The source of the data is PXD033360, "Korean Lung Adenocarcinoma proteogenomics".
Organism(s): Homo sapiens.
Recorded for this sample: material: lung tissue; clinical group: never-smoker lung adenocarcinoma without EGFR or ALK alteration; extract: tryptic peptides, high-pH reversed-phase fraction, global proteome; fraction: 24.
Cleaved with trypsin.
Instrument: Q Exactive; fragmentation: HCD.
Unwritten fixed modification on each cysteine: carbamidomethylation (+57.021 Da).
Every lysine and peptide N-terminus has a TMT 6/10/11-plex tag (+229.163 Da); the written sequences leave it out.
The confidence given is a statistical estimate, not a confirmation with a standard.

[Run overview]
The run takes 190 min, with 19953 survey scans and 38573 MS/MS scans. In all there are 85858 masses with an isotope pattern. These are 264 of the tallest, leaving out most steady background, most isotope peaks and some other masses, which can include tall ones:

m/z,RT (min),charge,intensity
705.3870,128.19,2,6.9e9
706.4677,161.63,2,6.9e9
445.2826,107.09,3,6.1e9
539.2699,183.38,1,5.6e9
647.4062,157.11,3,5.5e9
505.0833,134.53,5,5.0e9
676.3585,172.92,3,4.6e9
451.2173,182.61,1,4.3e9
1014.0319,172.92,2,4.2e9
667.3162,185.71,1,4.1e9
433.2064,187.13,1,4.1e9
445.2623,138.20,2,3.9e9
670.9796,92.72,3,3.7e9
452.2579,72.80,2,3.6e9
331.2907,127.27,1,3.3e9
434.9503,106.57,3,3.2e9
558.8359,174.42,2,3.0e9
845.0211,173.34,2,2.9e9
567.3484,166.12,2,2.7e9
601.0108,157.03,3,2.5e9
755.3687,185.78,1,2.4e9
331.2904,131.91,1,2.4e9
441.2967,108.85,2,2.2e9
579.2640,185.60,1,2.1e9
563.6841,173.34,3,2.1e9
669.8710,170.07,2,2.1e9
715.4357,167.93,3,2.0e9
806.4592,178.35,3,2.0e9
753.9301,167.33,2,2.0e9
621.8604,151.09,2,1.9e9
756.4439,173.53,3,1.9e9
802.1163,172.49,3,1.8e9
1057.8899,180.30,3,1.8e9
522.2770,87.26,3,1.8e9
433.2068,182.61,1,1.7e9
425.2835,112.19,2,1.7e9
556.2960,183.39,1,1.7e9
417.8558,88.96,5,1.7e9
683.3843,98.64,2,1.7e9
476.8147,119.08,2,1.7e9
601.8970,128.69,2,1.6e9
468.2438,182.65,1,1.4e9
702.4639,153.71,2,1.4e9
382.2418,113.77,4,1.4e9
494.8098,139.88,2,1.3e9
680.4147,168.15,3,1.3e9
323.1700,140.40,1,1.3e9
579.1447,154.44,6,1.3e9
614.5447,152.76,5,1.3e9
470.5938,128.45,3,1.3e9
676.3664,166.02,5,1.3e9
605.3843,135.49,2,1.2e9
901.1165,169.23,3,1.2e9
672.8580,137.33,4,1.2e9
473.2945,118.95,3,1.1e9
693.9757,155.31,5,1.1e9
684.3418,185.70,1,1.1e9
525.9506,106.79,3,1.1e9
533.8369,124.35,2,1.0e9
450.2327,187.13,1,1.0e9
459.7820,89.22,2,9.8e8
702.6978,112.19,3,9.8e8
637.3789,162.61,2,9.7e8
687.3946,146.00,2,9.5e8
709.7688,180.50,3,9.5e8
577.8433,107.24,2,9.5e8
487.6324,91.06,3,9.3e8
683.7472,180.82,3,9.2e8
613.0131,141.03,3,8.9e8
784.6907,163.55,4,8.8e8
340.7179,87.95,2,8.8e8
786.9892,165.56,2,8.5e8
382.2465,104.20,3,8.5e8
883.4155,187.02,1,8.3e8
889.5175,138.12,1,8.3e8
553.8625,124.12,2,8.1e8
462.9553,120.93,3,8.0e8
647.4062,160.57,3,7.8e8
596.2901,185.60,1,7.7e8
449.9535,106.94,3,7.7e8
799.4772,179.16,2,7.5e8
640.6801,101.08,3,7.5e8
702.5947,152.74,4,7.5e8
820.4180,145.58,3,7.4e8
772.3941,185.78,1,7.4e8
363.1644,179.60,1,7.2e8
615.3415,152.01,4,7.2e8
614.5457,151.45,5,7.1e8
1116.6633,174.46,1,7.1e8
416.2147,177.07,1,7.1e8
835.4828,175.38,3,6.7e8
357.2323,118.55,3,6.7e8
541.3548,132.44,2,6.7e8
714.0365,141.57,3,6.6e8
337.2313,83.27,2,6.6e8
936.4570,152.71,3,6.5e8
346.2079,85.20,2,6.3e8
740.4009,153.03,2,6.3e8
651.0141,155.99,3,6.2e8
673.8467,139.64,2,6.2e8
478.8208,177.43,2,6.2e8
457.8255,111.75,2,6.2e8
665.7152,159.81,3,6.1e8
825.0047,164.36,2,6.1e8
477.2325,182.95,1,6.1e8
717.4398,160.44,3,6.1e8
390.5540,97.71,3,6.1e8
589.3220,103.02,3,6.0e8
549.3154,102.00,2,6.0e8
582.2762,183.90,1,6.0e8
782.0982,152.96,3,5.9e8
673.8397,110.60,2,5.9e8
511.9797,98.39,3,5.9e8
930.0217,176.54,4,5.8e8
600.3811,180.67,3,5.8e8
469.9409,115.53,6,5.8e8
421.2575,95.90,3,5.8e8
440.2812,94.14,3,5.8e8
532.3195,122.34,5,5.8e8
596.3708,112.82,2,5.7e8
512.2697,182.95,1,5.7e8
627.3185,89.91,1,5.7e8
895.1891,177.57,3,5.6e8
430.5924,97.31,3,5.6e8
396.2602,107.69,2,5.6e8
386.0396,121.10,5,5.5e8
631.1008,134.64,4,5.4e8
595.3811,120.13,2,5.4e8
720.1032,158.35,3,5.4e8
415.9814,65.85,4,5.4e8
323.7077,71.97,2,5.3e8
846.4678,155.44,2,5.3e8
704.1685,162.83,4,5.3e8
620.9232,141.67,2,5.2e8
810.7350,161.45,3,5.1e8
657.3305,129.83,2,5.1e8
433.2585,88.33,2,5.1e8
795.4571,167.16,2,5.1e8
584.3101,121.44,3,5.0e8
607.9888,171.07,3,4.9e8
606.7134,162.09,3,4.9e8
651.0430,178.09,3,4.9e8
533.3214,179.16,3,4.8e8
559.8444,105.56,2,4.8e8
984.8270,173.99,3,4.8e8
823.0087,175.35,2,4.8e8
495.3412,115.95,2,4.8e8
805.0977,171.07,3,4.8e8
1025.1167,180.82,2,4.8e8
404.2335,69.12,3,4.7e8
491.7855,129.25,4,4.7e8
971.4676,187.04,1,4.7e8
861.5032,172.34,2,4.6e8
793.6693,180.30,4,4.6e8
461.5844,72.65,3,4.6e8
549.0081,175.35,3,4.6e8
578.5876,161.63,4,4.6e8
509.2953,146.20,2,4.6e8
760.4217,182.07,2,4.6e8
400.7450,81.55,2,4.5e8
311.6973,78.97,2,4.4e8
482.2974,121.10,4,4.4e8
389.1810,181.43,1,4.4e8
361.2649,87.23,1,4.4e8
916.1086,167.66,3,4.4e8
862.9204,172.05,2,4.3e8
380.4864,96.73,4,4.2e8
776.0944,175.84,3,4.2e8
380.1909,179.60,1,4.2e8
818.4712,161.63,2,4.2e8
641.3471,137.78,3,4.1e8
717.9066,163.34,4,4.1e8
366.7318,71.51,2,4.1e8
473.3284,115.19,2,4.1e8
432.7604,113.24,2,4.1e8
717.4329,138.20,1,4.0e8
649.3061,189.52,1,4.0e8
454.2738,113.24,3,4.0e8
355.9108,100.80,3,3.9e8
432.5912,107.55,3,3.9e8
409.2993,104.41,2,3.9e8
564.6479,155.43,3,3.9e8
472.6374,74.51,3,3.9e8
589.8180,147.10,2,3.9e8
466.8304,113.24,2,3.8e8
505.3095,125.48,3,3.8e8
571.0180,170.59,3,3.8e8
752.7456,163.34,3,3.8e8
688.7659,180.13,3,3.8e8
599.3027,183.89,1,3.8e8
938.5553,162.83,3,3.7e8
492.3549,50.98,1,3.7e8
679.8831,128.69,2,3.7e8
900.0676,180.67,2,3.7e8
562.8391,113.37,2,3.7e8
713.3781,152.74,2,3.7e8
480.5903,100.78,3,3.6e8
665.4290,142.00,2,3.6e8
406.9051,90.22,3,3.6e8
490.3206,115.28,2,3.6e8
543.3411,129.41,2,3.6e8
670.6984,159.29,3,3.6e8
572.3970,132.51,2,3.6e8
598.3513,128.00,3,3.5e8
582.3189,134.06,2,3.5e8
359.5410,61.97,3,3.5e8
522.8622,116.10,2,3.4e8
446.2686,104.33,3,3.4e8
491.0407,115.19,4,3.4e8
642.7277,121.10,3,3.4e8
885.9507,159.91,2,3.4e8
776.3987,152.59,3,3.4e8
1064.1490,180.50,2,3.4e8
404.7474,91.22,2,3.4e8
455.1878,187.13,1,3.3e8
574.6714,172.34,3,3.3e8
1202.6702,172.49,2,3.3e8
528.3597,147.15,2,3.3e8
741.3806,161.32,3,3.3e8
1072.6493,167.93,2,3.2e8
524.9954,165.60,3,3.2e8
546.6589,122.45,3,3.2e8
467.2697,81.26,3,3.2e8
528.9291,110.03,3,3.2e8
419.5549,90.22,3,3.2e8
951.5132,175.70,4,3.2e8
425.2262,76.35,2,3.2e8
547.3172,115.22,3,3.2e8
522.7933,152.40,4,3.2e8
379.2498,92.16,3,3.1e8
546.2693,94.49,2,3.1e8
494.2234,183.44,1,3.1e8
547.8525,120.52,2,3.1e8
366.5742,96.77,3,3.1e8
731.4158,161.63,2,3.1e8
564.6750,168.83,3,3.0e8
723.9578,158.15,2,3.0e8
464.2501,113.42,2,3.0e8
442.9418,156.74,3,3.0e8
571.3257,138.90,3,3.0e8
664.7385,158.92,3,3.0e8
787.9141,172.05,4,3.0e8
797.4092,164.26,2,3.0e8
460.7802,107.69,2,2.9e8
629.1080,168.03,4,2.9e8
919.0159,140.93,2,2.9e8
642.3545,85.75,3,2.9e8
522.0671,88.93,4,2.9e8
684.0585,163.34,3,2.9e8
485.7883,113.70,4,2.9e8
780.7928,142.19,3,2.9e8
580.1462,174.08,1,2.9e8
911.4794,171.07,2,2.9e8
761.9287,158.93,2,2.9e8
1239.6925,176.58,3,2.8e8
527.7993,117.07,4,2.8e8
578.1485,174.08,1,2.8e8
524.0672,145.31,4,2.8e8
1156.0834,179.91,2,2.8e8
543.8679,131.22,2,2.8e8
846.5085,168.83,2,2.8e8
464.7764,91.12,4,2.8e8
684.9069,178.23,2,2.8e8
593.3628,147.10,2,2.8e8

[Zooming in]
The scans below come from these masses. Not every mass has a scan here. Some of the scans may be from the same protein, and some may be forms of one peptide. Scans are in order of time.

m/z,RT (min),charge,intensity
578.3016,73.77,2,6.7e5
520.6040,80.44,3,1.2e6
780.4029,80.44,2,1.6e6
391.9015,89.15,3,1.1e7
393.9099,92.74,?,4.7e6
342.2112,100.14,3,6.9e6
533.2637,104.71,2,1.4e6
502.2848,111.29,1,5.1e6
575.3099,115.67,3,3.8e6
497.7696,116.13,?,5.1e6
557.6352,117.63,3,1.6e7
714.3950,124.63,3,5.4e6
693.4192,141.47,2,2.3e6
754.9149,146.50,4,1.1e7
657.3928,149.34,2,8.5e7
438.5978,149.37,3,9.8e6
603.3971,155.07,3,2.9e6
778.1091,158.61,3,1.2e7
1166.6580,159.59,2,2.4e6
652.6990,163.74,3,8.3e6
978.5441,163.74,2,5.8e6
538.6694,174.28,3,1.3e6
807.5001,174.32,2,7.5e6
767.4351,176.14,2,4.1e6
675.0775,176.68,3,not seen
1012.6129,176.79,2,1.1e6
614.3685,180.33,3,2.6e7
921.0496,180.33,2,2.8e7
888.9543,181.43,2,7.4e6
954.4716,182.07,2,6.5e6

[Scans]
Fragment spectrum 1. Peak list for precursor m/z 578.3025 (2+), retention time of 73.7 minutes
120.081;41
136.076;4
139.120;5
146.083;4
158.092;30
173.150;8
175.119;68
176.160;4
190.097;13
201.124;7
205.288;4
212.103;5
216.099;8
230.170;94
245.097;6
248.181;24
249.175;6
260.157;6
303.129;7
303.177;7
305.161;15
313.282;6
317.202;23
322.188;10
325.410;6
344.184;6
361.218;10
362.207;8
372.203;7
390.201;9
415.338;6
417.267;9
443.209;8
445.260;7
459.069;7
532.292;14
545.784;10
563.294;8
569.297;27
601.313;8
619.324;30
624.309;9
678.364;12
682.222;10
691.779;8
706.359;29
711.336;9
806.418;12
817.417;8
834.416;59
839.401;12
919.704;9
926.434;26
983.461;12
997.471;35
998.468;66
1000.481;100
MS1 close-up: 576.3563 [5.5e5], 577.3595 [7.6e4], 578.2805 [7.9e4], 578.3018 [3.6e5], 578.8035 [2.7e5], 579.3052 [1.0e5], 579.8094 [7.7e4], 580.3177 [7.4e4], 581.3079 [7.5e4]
Likeliest peptide: SQSSSQFR
Conf.: 0.99
Ions assigned: 175.119 [y1]; 322.188 [y2]; 624.309 [y5]; 711.336 [y6]; 839.401 [y7]; 317.202 [b1]; 445.260 [b2]; 532.292 [b3]; 619.324 [b4]; 706.359 [b5]; 834.416 [b6]; 158.092 [y1-NH3]; 305.161 [y2-NH3]; 601.313 [b4-H2O]; 417.267 [a2]; 678.364 [a5]; 806.418 [a6]; 569.297 [parent-H2O^2]; 303.129 [int(QSS)]; 120.081 [imm. F]; 230.170 [cleaved tag]

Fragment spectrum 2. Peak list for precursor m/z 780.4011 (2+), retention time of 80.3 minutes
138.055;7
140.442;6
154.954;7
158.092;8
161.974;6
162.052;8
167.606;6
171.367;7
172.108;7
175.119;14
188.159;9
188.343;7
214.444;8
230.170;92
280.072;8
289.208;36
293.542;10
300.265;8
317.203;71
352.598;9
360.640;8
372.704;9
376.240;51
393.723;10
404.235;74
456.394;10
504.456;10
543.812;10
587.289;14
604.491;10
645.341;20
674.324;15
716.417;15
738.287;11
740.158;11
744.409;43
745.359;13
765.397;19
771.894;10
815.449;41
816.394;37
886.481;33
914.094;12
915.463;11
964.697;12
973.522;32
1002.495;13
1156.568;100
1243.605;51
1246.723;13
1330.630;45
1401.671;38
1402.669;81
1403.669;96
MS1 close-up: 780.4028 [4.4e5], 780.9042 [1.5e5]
Likeliest peptide: SSPGSVAASPSGGGGR
Conf.: 0.99
Ions assigned: 175.119 [y1]; 587.289 [y7]; 674.324 [y8]; 745.359 [y9]; 816.394 [y10]; 915.463 [y11]; 1002.495 [y12]; 1156.568 [y14]; 1243.605 [y15]; 317.203 [b1]; 404.235 [b2]; 645.341 [b5]; 744.409 [b6]; 815.449 [b7]; 886.481 [b8]; 973.522 [b9]; 158.092 [y1-NH3]; 289.208 [a1]; 376.240 [a2]; 716.417 [a6]; 771.894 [parent-NH3^2]; 230.170 [cleaved tag]

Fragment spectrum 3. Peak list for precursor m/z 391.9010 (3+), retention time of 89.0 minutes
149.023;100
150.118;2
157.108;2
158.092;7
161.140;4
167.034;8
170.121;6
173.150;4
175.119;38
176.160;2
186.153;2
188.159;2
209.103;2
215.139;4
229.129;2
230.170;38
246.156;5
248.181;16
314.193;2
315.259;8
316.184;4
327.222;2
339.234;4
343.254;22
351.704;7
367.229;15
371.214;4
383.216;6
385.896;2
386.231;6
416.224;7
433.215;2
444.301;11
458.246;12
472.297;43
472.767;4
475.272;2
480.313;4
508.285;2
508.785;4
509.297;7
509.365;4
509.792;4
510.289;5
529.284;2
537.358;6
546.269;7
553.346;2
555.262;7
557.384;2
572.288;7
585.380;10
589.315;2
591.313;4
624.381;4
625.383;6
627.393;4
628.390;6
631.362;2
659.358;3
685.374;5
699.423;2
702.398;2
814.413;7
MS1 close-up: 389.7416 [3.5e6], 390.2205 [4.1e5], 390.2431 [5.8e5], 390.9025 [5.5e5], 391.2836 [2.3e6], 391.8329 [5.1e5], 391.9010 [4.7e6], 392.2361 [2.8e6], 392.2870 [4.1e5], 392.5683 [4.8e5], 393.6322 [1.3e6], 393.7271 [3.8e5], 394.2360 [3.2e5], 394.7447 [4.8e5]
Likeliest peptide: LELNSGRR
Conf.: 0.85
Ions assigned: 175.119 [y1]; 475.272 [y4]; 589.315 [y5]; 702.398 [y6]; 351.704 [y6^2]; 416.224 [y7^2]; 343.254 [b1]; 472.297 [b2]; 585.380 [b3]; 699.423 [b4]; 157.108 [y1-H2O]; 158.092 [y1-NH3]; 314.193 [y2-NH3]; 371.214 [y3-NH3]; 458.246 [y4-NH3]; 572.288 [y5-NH3]; 685.374 [y6-NH3]; 814.413 [y7-NH3]; 315.259 [a1]; 444.301 [a2]; 557.384 [a3]; 385.896 [parent-H2O^3]; 230.170 [cleaved tag]

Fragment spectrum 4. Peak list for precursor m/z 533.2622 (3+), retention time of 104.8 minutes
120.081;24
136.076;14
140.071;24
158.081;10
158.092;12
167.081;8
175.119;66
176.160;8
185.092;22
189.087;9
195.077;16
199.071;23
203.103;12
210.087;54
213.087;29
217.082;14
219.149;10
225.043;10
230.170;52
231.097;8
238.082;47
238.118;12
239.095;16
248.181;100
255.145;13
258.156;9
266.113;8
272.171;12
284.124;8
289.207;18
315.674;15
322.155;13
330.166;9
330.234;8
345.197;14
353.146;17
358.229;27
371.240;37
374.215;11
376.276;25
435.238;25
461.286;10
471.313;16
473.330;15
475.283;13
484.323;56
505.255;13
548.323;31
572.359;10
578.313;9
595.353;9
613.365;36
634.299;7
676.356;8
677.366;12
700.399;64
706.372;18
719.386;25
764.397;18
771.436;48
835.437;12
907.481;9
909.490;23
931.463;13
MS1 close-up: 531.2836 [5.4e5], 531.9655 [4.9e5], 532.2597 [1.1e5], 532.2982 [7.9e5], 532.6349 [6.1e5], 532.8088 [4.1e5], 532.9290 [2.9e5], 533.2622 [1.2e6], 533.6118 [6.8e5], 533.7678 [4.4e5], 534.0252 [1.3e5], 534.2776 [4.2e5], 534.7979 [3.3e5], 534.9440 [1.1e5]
Likeliest peptide: QLTCTEEMAQR at M+2
Conf.: 0.85
Ions assigned: 175.119 [y1]; 374.215 [y3]; 505.255 [y4]; 634.299 [y5]; 358.229 [b1]; 471.313 [b2]; 572.359 [b3]; 158.092 [y1-NH3]; 330.234 [a1]; 230.170 [cleaved tag]

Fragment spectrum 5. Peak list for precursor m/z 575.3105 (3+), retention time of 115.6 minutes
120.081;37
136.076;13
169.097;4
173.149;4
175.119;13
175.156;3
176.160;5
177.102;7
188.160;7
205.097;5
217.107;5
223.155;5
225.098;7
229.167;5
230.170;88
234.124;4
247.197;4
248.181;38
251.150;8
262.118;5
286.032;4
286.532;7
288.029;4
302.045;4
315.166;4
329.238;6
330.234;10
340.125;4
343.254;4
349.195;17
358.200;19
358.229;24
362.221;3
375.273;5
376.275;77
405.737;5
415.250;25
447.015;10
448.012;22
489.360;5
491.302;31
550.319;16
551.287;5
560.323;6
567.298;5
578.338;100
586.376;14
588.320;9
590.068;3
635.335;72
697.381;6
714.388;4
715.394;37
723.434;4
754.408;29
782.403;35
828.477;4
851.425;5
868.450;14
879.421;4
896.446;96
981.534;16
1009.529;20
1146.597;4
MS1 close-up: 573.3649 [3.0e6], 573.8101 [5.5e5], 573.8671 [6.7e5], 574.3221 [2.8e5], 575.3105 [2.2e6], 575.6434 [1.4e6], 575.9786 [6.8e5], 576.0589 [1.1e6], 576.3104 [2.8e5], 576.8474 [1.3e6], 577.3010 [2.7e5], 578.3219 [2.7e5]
Likeliest peptide: QGYGFNLHSDK
Conf.: 0.99
Ions assigned: 376.275 [y1]; 491.302 [y2]; 578.338 [y3]; 715.394 [y4]; 358.200 [y4^2]; 828.477 [y5]; 358.229 [b1]; 415.250 [b2]; 635.335 [b4]; 782.403 [b5]; 896.446 [b6]; 1009.529 [b7]; 1146.597 [b8]; 560.323 [y3-H2O]; 697.381 [y4-H2O]; 349.195 [y4-H2O^2]; 405.737 [y5-H2O^2]; 879.421 [b6-NH3]; 330.234 [a1]; 550.319 [a3]; 754.408 [a5]; 868.450 [a6]; 981.534 [a7]; 177.102 [int(GF-CO)]; 205.097 [int(GF)]; 223.155 [int(LH-CO)]; 225.098 [int(HS)]; 234.124 [int(FN-CO)]; 251.150 [int(LH)]; 262.118 [int(FN)]; 340.125 [int(HSD)]; 120.081 [imm. F]; 136.076 [imm. Y]; 230.170 [cleaved tag]

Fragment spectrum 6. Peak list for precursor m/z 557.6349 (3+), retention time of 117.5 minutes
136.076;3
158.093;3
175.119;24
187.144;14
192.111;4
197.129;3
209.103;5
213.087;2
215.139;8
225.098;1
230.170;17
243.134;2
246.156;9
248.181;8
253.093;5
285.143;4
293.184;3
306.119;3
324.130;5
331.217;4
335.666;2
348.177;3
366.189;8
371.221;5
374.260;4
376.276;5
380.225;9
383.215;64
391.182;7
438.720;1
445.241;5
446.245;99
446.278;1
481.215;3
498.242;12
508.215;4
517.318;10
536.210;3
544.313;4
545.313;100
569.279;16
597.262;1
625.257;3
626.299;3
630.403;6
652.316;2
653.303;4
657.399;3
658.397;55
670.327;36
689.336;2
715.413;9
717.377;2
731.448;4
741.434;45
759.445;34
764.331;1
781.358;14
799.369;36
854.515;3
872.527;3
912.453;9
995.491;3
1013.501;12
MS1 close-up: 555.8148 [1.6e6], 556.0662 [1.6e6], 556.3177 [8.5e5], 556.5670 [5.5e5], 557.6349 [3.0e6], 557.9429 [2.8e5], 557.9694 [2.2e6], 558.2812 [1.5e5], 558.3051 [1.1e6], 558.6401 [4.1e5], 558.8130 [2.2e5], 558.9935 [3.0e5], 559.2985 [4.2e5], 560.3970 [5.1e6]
Likeliest peptide: TDVITIETADHAR
Conf.: 0.99
Ions assigned: 175.119 [y1]; 246.156 [y2]; 383.215 [y3]; 192.111 [y3^2]; 498.242 [y4]; 569.279 [y5]; 285.143 [y5^2]; 670.327 [y6]; 335.666 [y6^2]; 799.369 [y7]; 912.453 [y8]; 1013.501 [y9]; 331.217 [b1]; 446.245 [b2]; 545.313 [b3]; 658.397 [b4]; 759.445 [b5]; 872.527 [b6]; 158.093 [y1-NH3]; 366.189 [y3-NH3]; 481.215 [y4-NH3]; 652.316 [y6-H2O]; 653.303 [y6-NH3]; 781.358 [y7-H2O]; 391.182 [y7-H2O^2]; 995.491 [y9-H2O]; 741.434 [b5-H2O]; 854.515 [b6-H2O]; 517.318 [a3]; 630.403 [a4]; 731.448 [a5]; 187.144 [int(IT-CO)]; 197.129 [int(IT-H2O)]; 209.103 [int(HA)]; 215.139 [int(IT)]; 225.098 [int(DH-CO)]; 243.134 [int(IE)]; 253.093 [int(DH)]; 324.130 [int(ADH)]; 230.170 [cleaved tag]

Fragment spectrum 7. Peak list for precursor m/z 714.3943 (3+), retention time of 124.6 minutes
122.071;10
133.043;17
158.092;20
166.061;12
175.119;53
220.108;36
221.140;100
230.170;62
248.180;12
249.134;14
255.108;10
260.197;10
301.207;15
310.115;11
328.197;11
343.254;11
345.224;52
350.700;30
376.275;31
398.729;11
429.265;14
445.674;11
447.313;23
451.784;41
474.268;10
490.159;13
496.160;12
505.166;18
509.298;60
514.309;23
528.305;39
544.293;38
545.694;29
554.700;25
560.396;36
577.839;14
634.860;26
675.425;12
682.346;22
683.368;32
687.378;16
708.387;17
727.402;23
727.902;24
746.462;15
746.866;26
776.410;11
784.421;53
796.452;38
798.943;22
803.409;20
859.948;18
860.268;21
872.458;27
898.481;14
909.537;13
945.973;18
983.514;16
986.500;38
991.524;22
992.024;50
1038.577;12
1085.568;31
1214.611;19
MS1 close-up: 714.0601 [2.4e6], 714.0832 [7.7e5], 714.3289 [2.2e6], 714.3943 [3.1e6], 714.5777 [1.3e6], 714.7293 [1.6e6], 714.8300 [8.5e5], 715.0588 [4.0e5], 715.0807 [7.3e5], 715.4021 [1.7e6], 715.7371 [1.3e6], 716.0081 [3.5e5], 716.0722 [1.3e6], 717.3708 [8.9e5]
Likeliest peptide: AQDRLIEVNGQNVEGLR at M+1
Conf.: 0.99
Ions assigned: 175.119 [y1]; 345.224 [y3]; 474.268 [y4]; 687.378 [y6]; 872.458 [y8]; 986.500 [y9]; 1085.568 [y10]; 1214.611 [y11]; 798.943 [y14^2]; 301.207 [b1]; 429.265 [b2]; 544.293 [b3]; 350.700 [b4^2]; 528.305 [b7^2]; 577.839 [b8^2]; 634.860 [b9^2]; 727.402 [b11^2]; 784.421 [b12^2]; 898.481 [b14^2]; 158.092 [y1-NH3]; 328.197 [y3-NH3]; 683.368 [b4-NH3]; 796.452 [b5-NH3]; 398.729 [b5-NH3^2]; 909.537 [b6-NH3]; 1038.577 [b7-NH3]; 708.387 [parent-NH3^3]; 230.170 [cleaved tag]; 727.902 [b11^2 isotope]

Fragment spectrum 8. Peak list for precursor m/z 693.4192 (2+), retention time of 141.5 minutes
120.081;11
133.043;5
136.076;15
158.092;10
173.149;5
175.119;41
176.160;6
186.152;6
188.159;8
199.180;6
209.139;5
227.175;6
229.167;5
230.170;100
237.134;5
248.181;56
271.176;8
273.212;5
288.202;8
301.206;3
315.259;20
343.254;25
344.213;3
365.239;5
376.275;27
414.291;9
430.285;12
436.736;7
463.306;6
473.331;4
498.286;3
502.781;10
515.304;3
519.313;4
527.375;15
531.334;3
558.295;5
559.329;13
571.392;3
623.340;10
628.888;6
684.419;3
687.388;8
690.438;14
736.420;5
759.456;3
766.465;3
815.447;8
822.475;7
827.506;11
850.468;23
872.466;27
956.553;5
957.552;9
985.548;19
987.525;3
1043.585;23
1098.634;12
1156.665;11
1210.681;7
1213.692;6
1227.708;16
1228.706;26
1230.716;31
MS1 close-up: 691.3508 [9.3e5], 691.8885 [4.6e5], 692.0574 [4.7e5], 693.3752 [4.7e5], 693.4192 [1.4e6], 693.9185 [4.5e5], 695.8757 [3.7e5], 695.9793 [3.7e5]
Likeliest peptide: LSEQQGLLLR
Conf.: 0.99
Ions assigned: 175.119 [y1]; 288.202 [y2]; 571.392 [y5]; 827.506 [y7]; 956.553 [y8]; 1043.585 [y9]; 343.254 [b1]; 430.285 [b2]; 559.329 [b3]; 687.388 [b4]; 815.447 [b5]; 872.466 [b6]; 985.548 [b7]; 1098.634 [b8]; 158.092 [y1-NH3]; 271.176 [y2-NH3]; 315.259 [a1]; 531.334 [a3]; 957.552 [a7]; 684.419 [parent-H2O^2]; 230.170 [cleaved tag]

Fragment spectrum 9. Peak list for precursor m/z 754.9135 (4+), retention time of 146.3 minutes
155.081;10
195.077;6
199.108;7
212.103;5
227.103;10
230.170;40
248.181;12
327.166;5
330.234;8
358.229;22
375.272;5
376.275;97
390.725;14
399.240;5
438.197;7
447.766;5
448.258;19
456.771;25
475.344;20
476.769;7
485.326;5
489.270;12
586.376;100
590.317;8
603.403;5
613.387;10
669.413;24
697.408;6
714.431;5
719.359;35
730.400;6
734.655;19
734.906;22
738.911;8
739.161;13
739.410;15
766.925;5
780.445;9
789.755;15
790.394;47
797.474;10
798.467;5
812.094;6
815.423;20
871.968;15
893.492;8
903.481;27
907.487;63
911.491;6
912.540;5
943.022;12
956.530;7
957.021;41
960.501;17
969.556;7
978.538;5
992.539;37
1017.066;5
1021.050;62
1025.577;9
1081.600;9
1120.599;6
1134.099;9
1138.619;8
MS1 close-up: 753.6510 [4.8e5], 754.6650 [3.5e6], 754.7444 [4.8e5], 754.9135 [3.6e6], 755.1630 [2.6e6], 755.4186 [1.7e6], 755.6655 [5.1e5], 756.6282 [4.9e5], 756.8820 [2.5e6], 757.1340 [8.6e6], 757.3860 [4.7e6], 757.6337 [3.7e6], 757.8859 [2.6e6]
Likeliest peptide: QMTEAIGPSTIRDLAVAGPEM[Oxidation]QVK
Conf.: 0.99
Ions assigned: 376.275 [y1]; 475.344 [y2]; 603.403 [y3]; 358.229 [b1]; 489.270 [b2]; 590.317 [b3]; 719.359 [b4]; 790.394 [b5]; 903.481 [b6]; 960.501 [b7]; 815.423 [b13^2]; 871.968 [b14^2]; 907.487 [b15^2]; 957.021 [b16^2]; 992.539 [b17^2]; 1021.050 [b18^2]; 1134.099 [b20^2]; 586.376 [y3-NH3]; 912.540 [y6-CH4SO]; 969.556 [y7-CH4SO]; 330.234 [a1]; 738.911 [parent-CH4SO^4]; 155.081 [int(GP)]; 199.108 [int(PE-CO)]; 227.103 [int(PE)]; 230.170 [cleaved tag]; 739.161 [parent-CH4SO^4 isotope]; 739.410 [parent-CH4SO^4 2nd isotope]

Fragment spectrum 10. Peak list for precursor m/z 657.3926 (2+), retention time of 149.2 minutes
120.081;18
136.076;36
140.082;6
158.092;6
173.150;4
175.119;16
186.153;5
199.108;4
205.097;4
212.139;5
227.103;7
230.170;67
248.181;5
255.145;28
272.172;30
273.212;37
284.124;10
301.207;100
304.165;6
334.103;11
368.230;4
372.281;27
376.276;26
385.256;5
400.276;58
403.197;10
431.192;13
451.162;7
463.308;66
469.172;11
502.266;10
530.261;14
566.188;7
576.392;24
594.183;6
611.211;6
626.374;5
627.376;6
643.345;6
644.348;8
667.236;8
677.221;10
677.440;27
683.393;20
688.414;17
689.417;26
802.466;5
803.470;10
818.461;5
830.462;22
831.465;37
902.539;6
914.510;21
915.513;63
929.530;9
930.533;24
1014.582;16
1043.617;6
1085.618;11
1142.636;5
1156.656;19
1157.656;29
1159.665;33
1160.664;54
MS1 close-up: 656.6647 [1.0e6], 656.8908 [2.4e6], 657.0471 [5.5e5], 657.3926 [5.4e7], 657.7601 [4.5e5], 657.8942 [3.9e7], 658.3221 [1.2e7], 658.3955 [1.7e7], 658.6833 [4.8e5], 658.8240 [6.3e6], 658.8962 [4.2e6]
Likeliest peptide: AVPEGFVIPR
Conf.: 0.99
Ions assigned: 175.119 [y1]; 272.172 [y2]; 385.256 [y3]; 688.414 [y6]; 914.510 [y8]; 301.207 [b1]; 400.276 [b2]; 626.374 [b4]; 683.393 [b5]; 830.462 [b6]; 929.530 [b7]; 158.092 [y1-NH3]; 255.145 [y2-NH3]; 368.230 [y3-NH3]; 273.212 [a1]; 372.281 [a2]; 802.466 [a6]; 284.124 [int(PEG)]; 304.165 [int(GFV)]; 431.192 [int(PEGF)]; 530.261 [int(PEGFV)]; 643.345 [int(PEGFVI)]; 120.081 [imm. F]; 230.170 [cleaved tag]

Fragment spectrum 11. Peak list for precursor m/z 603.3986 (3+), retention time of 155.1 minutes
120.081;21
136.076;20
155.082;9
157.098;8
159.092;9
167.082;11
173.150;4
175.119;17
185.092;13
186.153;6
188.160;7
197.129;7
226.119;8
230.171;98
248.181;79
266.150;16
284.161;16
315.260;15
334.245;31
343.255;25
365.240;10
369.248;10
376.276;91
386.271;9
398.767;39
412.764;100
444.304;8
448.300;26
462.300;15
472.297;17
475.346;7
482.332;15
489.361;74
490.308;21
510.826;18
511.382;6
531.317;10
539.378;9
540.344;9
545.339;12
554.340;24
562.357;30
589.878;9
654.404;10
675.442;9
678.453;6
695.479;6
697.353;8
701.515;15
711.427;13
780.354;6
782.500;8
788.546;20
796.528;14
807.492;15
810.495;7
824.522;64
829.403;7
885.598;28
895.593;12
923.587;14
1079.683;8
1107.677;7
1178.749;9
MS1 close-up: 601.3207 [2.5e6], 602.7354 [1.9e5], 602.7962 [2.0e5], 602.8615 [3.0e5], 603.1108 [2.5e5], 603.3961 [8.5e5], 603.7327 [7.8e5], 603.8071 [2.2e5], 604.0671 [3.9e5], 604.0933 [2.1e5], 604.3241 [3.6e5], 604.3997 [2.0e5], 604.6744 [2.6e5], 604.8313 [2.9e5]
Likeliest peptide: RLPVEVPSVILK
Conf.: 0.99
Ions assigned: 376.276 [y1]; 489.361 [y2]; 701.515 [y4]; 788.546 [y5]; 885.598 [y6]; 386.271 [b1]; 695.479 [b4]; 824.522 [b5]; 412.764 [b5^2]; 923.587 [b6]; 462.300 [b6^2]; 510.826 [b7^2]; 1107.677 [b8]; 554.340 [b8^2]; 482.332 [b2-NH3]; 678.453 [b4-NH3]; 807.492 [b5-NH3]; 545.339 [b8-H2O^2]; 796.528 [a5]; 895.593 [a6]; 1079.683 [a8]; 157.098 [int(PS-CO)]; 167.082 [int(PS-H2O)]; 185.092 [int(PS)]; 197.129 [int(PV)]; 266.150 [int(VPS-H2O)]; 284.161 [int(VPS)]; 230.171 [cleaved tag]

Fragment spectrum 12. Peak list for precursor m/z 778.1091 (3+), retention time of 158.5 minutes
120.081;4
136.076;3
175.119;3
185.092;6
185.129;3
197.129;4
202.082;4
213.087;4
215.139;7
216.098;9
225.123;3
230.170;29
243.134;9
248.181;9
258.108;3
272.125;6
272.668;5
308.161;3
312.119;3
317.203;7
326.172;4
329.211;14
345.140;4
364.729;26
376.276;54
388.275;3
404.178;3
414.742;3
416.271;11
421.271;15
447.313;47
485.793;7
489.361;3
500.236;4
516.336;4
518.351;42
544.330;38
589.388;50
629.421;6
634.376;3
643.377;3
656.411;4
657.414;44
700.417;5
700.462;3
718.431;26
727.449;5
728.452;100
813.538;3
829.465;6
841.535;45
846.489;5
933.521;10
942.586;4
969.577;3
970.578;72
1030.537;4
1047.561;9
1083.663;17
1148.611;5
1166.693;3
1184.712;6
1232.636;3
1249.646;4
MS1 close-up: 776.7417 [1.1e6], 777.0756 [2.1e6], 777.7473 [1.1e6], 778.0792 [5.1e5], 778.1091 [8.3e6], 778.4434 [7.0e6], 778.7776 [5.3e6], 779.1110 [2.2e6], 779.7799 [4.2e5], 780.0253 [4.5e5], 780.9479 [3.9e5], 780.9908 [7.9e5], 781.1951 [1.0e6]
Likeliest peptide: SVQLAIEITTNSQEAAAK
Conf.: 0.99
Ions assigned: 376.276 [y1]; 447.313 [y2]; 518.351 [y3]; 589.388 [y4]; 718.431 [y5]; 846.489 [y6]; 933.521 [y7]; 1047.561 [y8]; 1148.611 [y9]; 317.203 [b1]; 416.271 [b2]; 544.330 [b3]; 657.414 [b4]; 728.452 [b5]; 841.535 [b6]; 970.578 [b7]; 1083.663 [b8]; 1184.712 [b9]; 700.417 [y5-H2O]; 829.465 [y6-NH3]; 414.742 [y6-H2O^2]; 1030.537 [y8-NH3]; 1232.636 [y10-NH3]; 1166.693 [b9-H2O]; 388.275 [a2]; 516.336 [a3]; 629.421 [a4]; 813.538 [a6]; 942.586 [a7]; 185.129 [int(LA)]; 197.129 [int(IT-H2O)]; 202.082 [int(NS)]; 215.139 [int(IT)]; 216.098 [int(TN)]; 225.123 [int(IE-H2O)]; 243.134 [int(IE)]; 258.108 [int(QE)]; 272.125 [int(EAA)]; 345.140 [int(SQE)]; 404.178 [int(TTNS)]; 230.170 [cleaved tag]

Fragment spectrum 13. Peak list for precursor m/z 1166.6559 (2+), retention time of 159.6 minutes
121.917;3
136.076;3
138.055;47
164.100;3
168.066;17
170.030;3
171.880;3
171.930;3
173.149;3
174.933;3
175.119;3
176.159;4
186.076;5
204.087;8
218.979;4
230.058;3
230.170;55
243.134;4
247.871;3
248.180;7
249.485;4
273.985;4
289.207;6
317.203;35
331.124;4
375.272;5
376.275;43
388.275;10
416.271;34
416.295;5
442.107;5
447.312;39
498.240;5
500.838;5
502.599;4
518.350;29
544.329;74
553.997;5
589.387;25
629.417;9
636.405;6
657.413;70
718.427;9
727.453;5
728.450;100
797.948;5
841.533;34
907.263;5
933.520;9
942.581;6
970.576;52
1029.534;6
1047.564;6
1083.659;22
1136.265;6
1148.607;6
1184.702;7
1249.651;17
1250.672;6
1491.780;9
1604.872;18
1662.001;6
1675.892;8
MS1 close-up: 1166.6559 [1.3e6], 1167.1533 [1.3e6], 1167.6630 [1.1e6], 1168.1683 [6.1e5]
Same neutral mass as scan 12, in a different charge state. Shared peaks include that scan's y1, y2, y3, y4, y5, y7, y8 and y9.
Likeliest peptide: SVQLAIEITTNSQEAAAK
Conf.: 0.99
Ions assigned: 376.275 [y1]; 447.312 [y2]; 518.350 [y3]; 589.387 [y4]; 718.427 [y5]; 933.520 [y7]; 1047.564 [y8]; 1148.607 [y9]; 1249.651 [y10]; 1491.780 [y12]; 1604.872 [y13]; 1675.892 [y14]; 317.203 [b1]; 416.271 [b2]; 544.329 [b3]; 657.413 [b4]; 728.450 [b5]; 841.533 [b6]; 970.576 [b7]; 1083.659 [b8]; 1184.702 [b9]; 289.207 [a1]; 388.275 [a2]; 629.417 [a4]; 942.581 [a7]; 243.134 [int(IE)]; 230.170 [cleaved tag]

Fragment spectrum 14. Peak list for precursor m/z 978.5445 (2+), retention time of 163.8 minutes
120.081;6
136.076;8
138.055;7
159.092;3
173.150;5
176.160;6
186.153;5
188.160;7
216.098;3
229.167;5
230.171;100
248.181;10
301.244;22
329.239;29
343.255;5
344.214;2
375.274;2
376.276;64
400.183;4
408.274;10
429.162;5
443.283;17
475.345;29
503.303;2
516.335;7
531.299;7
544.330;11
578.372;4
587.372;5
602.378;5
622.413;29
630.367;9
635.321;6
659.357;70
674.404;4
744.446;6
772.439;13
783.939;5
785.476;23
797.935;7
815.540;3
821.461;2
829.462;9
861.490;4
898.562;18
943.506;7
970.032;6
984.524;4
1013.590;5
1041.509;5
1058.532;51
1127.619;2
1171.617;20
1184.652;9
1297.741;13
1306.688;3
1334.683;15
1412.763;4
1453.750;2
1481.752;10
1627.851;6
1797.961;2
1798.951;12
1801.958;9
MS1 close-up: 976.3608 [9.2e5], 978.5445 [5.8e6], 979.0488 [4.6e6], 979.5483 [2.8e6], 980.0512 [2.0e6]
Likeliest peptide: VNTDLGNDLYFVK
Conf.: 0.99
Ions assigned: 376.276 [y1]; 475.345 [y2]; 622.413 [y3]; 785.476 [y4]; 898.562 [y5]; 1013.590 [y6]; 1184.652 [y8]; 1297.741 [y9]; 1412.763 [y10]; 1627.851 [y12]; 329.239 [b1]; 443.283 [b2]; 544.330 [b3]; 659.357 [b4]; 772.439 [b5]; 829.462 [b6]; 943.506 [b7]; 1058.532 [b8]; 1171.617 [b9]; 1334.683 [b10]; 1481.752 [b11]; 1041.509 [b8-NH3]; 301.244 [a1]; 516.335 [a3]; 744.446 [a5]; 1306.688 [a10]; 1453.750 [a11]; 970.032 [parent-NH3^2]; 216.098 [int(NT)]; 400.183 [int(DLGN)]; 120.081 [imm. F]; 136.076 [imm. Y]; 230.171 [cleaved tag]

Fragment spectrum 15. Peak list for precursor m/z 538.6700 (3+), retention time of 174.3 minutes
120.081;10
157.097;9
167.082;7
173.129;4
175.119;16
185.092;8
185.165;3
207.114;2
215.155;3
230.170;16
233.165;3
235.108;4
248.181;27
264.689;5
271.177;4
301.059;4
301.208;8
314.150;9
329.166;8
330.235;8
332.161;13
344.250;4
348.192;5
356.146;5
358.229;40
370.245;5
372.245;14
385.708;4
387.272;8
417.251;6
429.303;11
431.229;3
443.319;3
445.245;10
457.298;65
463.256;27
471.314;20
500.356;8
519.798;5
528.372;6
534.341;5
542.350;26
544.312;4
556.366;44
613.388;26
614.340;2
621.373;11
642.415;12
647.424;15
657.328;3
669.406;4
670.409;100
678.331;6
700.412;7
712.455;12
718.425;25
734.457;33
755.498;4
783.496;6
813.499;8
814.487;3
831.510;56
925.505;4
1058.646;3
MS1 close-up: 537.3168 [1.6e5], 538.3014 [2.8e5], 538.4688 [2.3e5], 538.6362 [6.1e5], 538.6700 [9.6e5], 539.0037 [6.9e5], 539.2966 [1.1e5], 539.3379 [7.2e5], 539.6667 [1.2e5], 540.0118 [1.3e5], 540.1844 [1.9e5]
Likeliest peptide: QVVNIPSFIVRL
Conf.: 0.99
Ions assigned: 387.272 [y3]; 500.356 [y4]; 647.424 [y5]; 734.457 [y6]; 831.510 [y7]; 1058.646 [y9]; 358.229 [b1]; 457.298 [b2]; 556.366 [b3]; 670.409 [b4]; 783.496 [b5]; 271.177 [y2-NH3]; 370.245 [y3-NH3]; 813.499 [y7-H2O]; 814.487 [y7-NH3]; 330.235 [a1]; 429.303 [a2]; 528.372 [a3]; 642.415 [a4]; 755.498 [a5]; 157.097 [int(PS-CO)]; 167.082 [int(PS-H2O)]; 185.092 [int(PS)]; 207.114 [int(SF-CO)]; 235.108 [int(SF)]; 314.150 [int(PSF-H2O)]; 332.161 [int(PSF)]; 348.192 [int(SFI)]; 445.245 [int(IPSF)]; 544.312 [int(PSFIV)]; 700.412 [int(PSFIVR)]; 120.081 [imm. F]; 230.170 [cleaved tag]

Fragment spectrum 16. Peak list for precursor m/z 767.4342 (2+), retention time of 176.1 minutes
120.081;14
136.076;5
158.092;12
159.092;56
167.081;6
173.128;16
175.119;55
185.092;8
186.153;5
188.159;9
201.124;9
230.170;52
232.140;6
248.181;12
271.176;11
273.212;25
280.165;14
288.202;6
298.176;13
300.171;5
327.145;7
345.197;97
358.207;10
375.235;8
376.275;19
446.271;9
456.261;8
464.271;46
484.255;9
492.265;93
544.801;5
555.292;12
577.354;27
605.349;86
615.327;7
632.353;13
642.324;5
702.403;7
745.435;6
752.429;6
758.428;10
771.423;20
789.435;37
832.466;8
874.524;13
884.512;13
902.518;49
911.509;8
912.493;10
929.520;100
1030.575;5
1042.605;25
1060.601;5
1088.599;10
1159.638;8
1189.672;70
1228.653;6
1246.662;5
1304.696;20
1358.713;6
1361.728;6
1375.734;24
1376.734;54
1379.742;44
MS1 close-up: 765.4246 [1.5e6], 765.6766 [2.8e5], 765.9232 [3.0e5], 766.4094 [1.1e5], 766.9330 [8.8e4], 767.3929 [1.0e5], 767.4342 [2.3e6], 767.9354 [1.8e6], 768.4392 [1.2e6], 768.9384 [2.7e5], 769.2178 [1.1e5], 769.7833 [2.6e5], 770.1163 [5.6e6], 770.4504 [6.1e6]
Likeliest peptide: DFLPSLWASIR
Conf.: 0.99
Ions assigned: 175.119 [y1]; 288.202 [y2]; 375.235 [y3]; 446.271 [y4]; 632.353 [y5]; 745.435 [y6]; 832.466 [y7]; 929.520 [y8]; 1042.605 [y9]; 1189.672 [y10]; 345.197 [b1]; 492.265 [b2]; 605.349 [b3]; 702.403 [b4]; 789.435 [b5]; 902.518 [b6]; 1088.599 [b7]; 1159.638 [b8]; 1246.662 [b9]; 158.092 [y1-NH3]; 271.176 [y2-NH3]; 358.207 [y3-NH3]; 615.327 [y5-NH3]; 911.509 [y8-H2O]; 912.493 [y8-NH3]; 456.261 [y8-H2O^2]; 771.423 [b5-H2O]; 884.512 [b6-H2O]; 1228.653 [b9-H2O]; 464.271 [a2]; 577.354 [a3]; 874.524 [a6]; 1060.601 [a7]; 758.428 [parent-H2O^2]; 167.081 [int(PS-H2O)]; 173.128 [int(SL-CO)]; 185.092 [int(PS)]; 201.124 [int(SL)]; 280.165 [int(LPS-H2O)]; 298.176 [int(LPS)]; 300.171 [int(LW)]; 484.255 [int(PSLW)]; 555.292 [int(PSLWA)]; 642.324 [int(PSLWAS)]; 120.081 [imm. F]; 159.092 [imm. W]; 230.170 [cleaved tag]

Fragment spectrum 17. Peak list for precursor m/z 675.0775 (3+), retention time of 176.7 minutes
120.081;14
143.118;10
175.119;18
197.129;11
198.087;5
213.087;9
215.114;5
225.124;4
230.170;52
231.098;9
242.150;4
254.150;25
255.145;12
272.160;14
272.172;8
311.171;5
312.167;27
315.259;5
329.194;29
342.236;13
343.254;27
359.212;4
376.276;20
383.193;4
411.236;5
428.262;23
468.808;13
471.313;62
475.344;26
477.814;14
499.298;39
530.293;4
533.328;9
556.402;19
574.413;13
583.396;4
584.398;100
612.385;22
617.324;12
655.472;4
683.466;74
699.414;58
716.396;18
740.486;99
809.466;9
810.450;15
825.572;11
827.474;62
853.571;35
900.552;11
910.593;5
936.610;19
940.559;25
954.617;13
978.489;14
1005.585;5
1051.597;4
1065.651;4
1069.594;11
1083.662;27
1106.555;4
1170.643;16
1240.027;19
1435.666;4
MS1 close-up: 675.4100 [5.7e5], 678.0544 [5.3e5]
Likeliest peptide: IQIVGLTELQSLAVGPR
Conf.: 0.99
Ions assigned: 175.119 [y1]; 272.172 [y2]; 329.194 [y3]; 428.262 [y4]; 499.298 [y5]; 612.385 [y6]; 699.414 [y7]; 827.474 [y8]; 940.559 [y9]; 1069.594 [y10]; 1170.643 [y11]; 343.254 [b1]; 471.313 [b2]; 584.398 [b3]; 683.466 [b4]; 740.486 [b5]; 853.571 [b6]; 954.617 [b7]; 1083.662 [b8]; 255.145 [y2-NH3]; 312.167 [y3-NH3]; 411.236 [y4-NH3]; 809.466 [y8-H2O]; 810.450 [y8-NH3]; 1051.597 [y10-H2O]; 936.610 [b7-H2O]; 1065.651 [b8-H2O]; 315.259 [a1]; 556.402 [a3]; 655.472 [a4]; 825.572 [a6]; 213.087 [int(TE-H2O)]; 231.098 [int(TE)]; 242.150 [int(QI)]; 254.150 [int(VGP)]; 272.160 [int(GLT)]; 230.170 [cleaved tag]
Likely co-fragmented peptide: WNSVFDQLTQVVK (3+, m/z 674.72): 376.276 [y1]; 475.344 [y2]; 530.293 [b2]; 574.413 [y3]; 617.324 [b3]; 716.396 [b4]; 978.489 [b6]; 1106.555 [b7]

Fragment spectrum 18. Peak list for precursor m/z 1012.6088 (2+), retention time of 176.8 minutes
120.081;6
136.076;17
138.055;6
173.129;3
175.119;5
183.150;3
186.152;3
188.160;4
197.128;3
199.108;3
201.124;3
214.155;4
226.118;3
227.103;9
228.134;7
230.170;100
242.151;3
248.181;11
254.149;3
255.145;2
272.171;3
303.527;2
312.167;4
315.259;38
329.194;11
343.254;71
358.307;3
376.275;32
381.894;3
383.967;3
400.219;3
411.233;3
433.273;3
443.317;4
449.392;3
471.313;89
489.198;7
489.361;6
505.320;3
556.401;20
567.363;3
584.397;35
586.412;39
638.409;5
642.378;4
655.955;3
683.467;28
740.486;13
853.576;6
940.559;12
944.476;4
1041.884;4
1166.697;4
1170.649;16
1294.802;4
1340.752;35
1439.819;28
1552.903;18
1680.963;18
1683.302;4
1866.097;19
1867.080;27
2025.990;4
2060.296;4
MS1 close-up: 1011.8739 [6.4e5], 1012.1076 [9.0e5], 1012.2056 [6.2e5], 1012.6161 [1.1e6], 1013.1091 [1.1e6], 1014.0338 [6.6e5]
Likeliest peptide: IQIVGLTELQSLAVGPR at M+1
Conf.: 0.99
Ions assigned: 175.119 [y1]; 272.171 [y2]; 329.194 [y3]; 940.559 [y9]; 1170.649 [y11]; 1340.752 [y13]; 1439.819 [y14]; 1552.903 [y15]; 1680.963 [y16]; 343.254 [b1]; 471.313 [b2]; 584.397 [b3]; 683.467 [b4]; 740.486 [b5]; 853.576 [b6]; 255.145 [y2-NH3]; 312.167 [y3-NH3]; 411.233 [y4-NH3]; 315.259 [a1]; 443.317 [a2]; 556.401 [a3]; 173.129 [int(SL-CO)]; 201.124 [int(SL)]; 214.155 [int(QI-CO)]; 228.134 [int(AVG)]; 242.151 [int(QI)]; 254.149 [int(VGP)]; 400.219 [int(QSLA)]; 230.170 [cleaved tag]

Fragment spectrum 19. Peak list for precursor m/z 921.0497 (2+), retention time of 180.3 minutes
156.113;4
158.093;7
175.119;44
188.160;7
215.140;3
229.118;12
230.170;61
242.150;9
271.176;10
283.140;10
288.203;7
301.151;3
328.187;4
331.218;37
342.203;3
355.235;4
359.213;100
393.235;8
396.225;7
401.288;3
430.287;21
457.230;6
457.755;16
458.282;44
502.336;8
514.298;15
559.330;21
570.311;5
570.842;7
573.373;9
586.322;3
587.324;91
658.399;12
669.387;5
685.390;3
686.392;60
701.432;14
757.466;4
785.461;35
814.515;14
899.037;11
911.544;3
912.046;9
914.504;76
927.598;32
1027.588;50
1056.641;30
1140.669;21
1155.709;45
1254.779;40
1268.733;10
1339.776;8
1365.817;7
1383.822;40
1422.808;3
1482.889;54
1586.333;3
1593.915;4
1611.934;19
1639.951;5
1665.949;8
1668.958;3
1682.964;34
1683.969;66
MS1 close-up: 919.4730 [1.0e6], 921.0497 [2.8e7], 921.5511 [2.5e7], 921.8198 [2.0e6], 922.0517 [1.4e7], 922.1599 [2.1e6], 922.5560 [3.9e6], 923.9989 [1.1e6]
Likeliest peptide: EVEVVEIIQATIIR
Conf.: 0.99
Ions assigned: 175.119 [y1]; 288.203 [y2]; 401.288 [y3]; 502.336 [y4]; 573.373 [y5]; 701.432 [y6]; 814.515 [y7]; 927.598 [y8]; 1056.641 [y9]; 1155.709 [y10]; 1254.779 [y11]; 1383.822 [y12]; 1482.889 [y13]; 359.213 [b1]; 458.282 [b2]; 587.324 [b3]; 686.392 [b4]; 785.461 [b5]; 914.504 [b6]; 1027.588 [b7]; 1140.669 [b8]; 1268.733 [b9]; 1339.776 [b10]; 158.093 [y1-NH3]; 271.176 [y2-NH3]; 1365.817 [y12-H2O]; 1422.808 [b11-H2O]; 331.218 [a1]; 430.287 [a2]; 559.330 [a3]; 658.399 [a4]; 757.466 [a5]; 912.046 [parent-H2O^2]; 215.140 [int(TI)]; 229.118 [int(VE)]; 242.150 [int(IQ)]; 283.140 [int(QAT-H2O)]; 301.151 [int(QAT)]; 328.187 [int(VEV)]; 342.203 [int(VEI)]; 355.235 [int(IIQ)]; 457.230 [int(EVVE)]; 230.170 [cleaved tag]

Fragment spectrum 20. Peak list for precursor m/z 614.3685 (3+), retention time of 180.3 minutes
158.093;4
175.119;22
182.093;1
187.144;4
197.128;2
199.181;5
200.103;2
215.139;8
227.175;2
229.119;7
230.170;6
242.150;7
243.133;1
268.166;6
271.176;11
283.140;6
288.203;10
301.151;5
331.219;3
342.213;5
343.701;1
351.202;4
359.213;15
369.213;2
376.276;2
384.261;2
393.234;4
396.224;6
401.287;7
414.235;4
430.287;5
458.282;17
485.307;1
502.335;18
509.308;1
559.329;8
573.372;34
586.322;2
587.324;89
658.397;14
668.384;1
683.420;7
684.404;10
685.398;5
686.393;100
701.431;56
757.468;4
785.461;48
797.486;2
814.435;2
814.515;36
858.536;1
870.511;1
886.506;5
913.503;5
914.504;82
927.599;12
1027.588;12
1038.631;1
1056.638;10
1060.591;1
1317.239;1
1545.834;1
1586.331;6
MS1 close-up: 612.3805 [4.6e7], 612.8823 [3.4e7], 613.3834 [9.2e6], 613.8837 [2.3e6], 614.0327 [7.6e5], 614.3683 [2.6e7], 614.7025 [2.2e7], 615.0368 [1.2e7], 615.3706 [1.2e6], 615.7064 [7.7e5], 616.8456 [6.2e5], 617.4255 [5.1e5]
The same neutral mass as scan 19, in a different charge state and at about the same time. The peaks in common include that scan's y2, y3, y4, y5, y6, y7, y8 and y9.
Likeliest peptide: EVEVVEIIQATIIR
Conf.: 0.99
Ions assigned: 175.119 [y1]; 288.203 [y2]; 401.287 [y3]; 502.335 [y4]; 573.372 [y5]; 701.431 [y6]; 814.515 [y7]; 927.599 [y8]; 1056.638 [y9]; 359.213 [b1]; 458.282 [b2]; 587.324 [b3]; 686.393 [b4]; 785.461 [b5]; 914.504 [b6]; 1027.588 [b7]; 158.093 [y1-NH3]; 271.176 [y2-NH3]; 384.261 [y3-NH3]; 485.307 [y4-NH3]; 683.420 [y6-H2O]; 684.404 [y6-NH3]; 342.213 [y6-H2O^2]; 797.486 [y7-NH3]; 1038.631 [y9-H2O]; 668.384 [b4-H2O]; 331.219 [a1]; 430.287 [a2]; 559.329 [a3]; 658.397 [a4]; 757.468 [a5]; 886.506 [a6]; 187.144 [int(TI-CO)]; 197.128 [int(TI-H2O)]; 199.181 [int(II-CO)]; 200.103 [int(QA)]; 215.139 [int(TI)]; 227.175 [int(II)]; 229.119 [int(VE)]; 242.150 [int(IQ)]; 243.133 [int(EI)]; 283.140 [int(QAT-H2O)]; 301.151 [int(QAT)]; 414.235 [int(IQAT)]; 230.170 [cleaved tag]

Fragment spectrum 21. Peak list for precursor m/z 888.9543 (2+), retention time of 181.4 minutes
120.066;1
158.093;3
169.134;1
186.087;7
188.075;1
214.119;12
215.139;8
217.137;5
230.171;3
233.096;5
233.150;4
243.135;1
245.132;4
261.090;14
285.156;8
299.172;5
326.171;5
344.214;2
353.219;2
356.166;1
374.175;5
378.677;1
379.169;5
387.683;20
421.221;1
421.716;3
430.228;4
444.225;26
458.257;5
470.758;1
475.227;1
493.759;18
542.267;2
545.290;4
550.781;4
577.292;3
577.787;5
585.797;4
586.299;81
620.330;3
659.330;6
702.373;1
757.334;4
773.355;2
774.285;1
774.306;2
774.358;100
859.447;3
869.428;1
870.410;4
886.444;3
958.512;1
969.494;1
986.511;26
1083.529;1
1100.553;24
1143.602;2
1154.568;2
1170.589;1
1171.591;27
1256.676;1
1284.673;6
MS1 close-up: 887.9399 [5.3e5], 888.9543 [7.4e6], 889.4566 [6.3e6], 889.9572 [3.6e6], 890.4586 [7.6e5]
Likeliest peptide: NNSNDIVNAIMELT
Conf.: 0.99
Ions assigned: 120.066 [y1]; 233.150 [y2]; 344.214 [b1]; 458.257 [b2]; 545.290 [b3]; 659.330 [b4]; 774.358 [b5]; 986.511 [b7]; 1100.553 [b8]; 1171.591 [b9]; 1284.673 [b10]; 215.139 [y2-H2O]; 475.227 [y4-H2O]; 757.334 [b5-NH3]; 869.428 [b6-H2O]; 870.410 [b6-NH3]; 969.494 [b7-NH3]; 1083.529 [b8-NH3]; 1154.568 [b9-NH3]; 958.512 [a7]; 1143.602 [a9]; 1256.676 [a10]; 158.093 [int(NA-CO)]; 186.087 [int(NA)]; 214.119 [int(VN)]; 217.137 [int(IM-CO)]; 233.096 [int(ME-CO)]; 243.135 [int(EL)]; 245.132 [int(IM)]; 261.090 [int(ME)]; 285.156 [int(VNA)]; 299.172 [int(NAI)]; 356.166 [int(IME-H2O)]; 374.175 [int(IME)]; 230.171 [cleaved tag]

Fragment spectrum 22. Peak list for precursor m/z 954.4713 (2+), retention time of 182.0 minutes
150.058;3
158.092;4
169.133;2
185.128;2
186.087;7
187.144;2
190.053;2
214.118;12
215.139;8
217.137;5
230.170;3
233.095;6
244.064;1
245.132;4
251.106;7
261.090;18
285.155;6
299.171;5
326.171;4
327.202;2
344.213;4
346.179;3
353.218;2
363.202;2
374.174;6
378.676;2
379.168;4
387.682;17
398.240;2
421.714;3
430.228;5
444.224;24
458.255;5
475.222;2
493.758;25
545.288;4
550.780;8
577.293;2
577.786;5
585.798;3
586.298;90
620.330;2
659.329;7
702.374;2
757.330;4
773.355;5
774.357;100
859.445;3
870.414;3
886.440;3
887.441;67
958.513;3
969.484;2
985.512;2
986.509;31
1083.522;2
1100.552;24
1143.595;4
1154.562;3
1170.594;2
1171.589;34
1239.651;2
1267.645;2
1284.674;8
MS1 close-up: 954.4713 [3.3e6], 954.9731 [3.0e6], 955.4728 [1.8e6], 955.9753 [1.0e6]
Compared with scan 21, the neutral mass is about 131.03 Da heavier. Recurring here: that scan's b2, b3, b4, b5, b7, b8, b9 and b10. Moved by the same mass: scan 21's y1 to 251.106 (y2 here).
Likeliest peptide: NNSNDIVNAIMELTM
Conf.: 0.99
Ions assigned: 150.058 [y1]; 251.106 [y2]; 344.213 [b1]; 458.255 [b2]; 545.288 [b3]; 659.329 [b4]; 774.357 [b5]; 887.441 [b6]; 986.509 [b7]; 1100.552 [b8]; 1171.589 [b9]; 1284.674 [b10]; 233.095 [y2-H2O]; 346.179 [y3-H2O]; 475.222 [y4-H2O]; 757.330 [b5-NH3]; 870.414 [b6-NH3]; 969.484 [b7-NH3]; 1083.522 [b8-NH3]; 1154.562 [b9-NH3]; 1267.645 [b10-NH3]; 859.445 [a6]; 958.513 [a7]; 1143.595 [a9]; 158.092 [int(NA-CO)]; 185.128 [int(AI)]; 186.087 [int(NA)]; 187.144 [int(LT-CO)]; 214.118 [int(VN)]; 215.139 [int(LT)]; 217.137 [int(IM-CO)]; 245.132 [int(IM)]; 261.090 [int(ME)]; 285.155 [int(VNA)]; 299.171 [int(NAI)]; 327.202 [int(IVN)]; 374.174 [int(IME)]; 398.240 [int(IVNA)]; 230.170 [cleaved tag]

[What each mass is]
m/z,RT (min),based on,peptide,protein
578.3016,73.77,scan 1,SQSSSQFR,PPP2R5E
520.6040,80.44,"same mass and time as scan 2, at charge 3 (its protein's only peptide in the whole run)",SSPGSVAASPSGGGGR,OSBPL10 (rests on one peptide)
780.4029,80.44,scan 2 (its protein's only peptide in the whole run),SSPGSVAASPSGGGGR,OSBPL10 (rests on one peptide)
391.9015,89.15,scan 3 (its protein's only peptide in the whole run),LELNSGRR,ABCF2 (rests on one peptide)
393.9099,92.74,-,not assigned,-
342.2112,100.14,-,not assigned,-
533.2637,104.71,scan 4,QLTCTEEMAQR at M+2,NHERF2
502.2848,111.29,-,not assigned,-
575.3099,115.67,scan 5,QGYGFNLHSDK,NHERF2
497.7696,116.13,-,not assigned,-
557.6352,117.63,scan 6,TDVITIETADHAR,MVP
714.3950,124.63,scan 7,AQDRLIEVNGQNVEGLR at M+1,NHERF2
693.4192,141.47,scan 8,LSEQQGLLLR,MVP
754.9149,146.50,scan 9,QMTEAIGPSTIRDLAVAGPEM[Oxidation]QVK,MVP
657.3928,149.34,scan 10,AVPEGFVIPR,NAMPT
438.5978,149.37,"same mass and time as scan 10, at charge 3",AVPEGFVIPR,NAMPT
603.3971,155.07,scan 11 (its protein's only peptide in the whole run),RLPVEVPSVILK,FAM120C (rests on one peptide)
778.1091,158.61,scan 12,SVQLAIEITTNSQEAAAK,MVP
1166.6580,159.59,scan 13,SVQLAIEITTNSQEAAAK,MVP
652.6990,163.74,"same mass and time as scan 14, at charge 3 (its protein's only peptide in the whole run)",VNTDLGNDLYFVK,LEO1 (rests on one peptide)
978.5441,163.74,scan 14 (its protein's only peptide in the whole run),VNTDLGNDLYFVK,LEO1 (rests on one peptide)
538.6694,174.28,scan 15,QVVNIPSFIVRL,RPS9
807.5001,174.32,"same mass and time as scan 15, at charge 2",QVVNIPSFIVRL,RPS9
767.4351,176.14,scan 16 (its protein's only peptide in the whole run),DFLPSLWASIR,MMS19 (rests on one peptide)
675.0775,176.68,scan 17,IQIVGLTELQSLAVGPR,ALG1
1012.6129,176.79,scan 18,IQIVGLTELQSLAVGPR at M+1,ALG1
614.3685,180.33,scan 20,EVEVVEIIQATIIR,MVP
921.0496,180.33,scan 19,EVEVVEIIQATIIR,MVP
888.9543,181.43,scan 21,NNSNDIVNAIMELT,NACA (or a close relative)
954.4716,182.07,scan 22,NNSNDIVNAIMELTM,NACA

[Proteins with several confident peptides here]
- Scans 4, 5 and 7: 3 peptides of Na(+)/H(+) exchange regulatory cofactor NHE-RF2 (NHERF2, Q15599). These scans cover residues 100-110, 159-169 and 192-208 of its 337 residues.
- Scans 6, 8, 9, 12, 13, 19 and 20: 5 peptides of Major vault protein (MVP, Q14764). These scans cover residues 156-169, 326-335, 524-536, 657-674 and 797-820 of its 893 residues.
- Scans 21 and 22: 2 peptides of Nascent polypeptide-associated complex subunit alpha (NACA, Q13765). These scans cover residues 201-215 of its 215 residues. 1 of the peptides could also come from a close relative.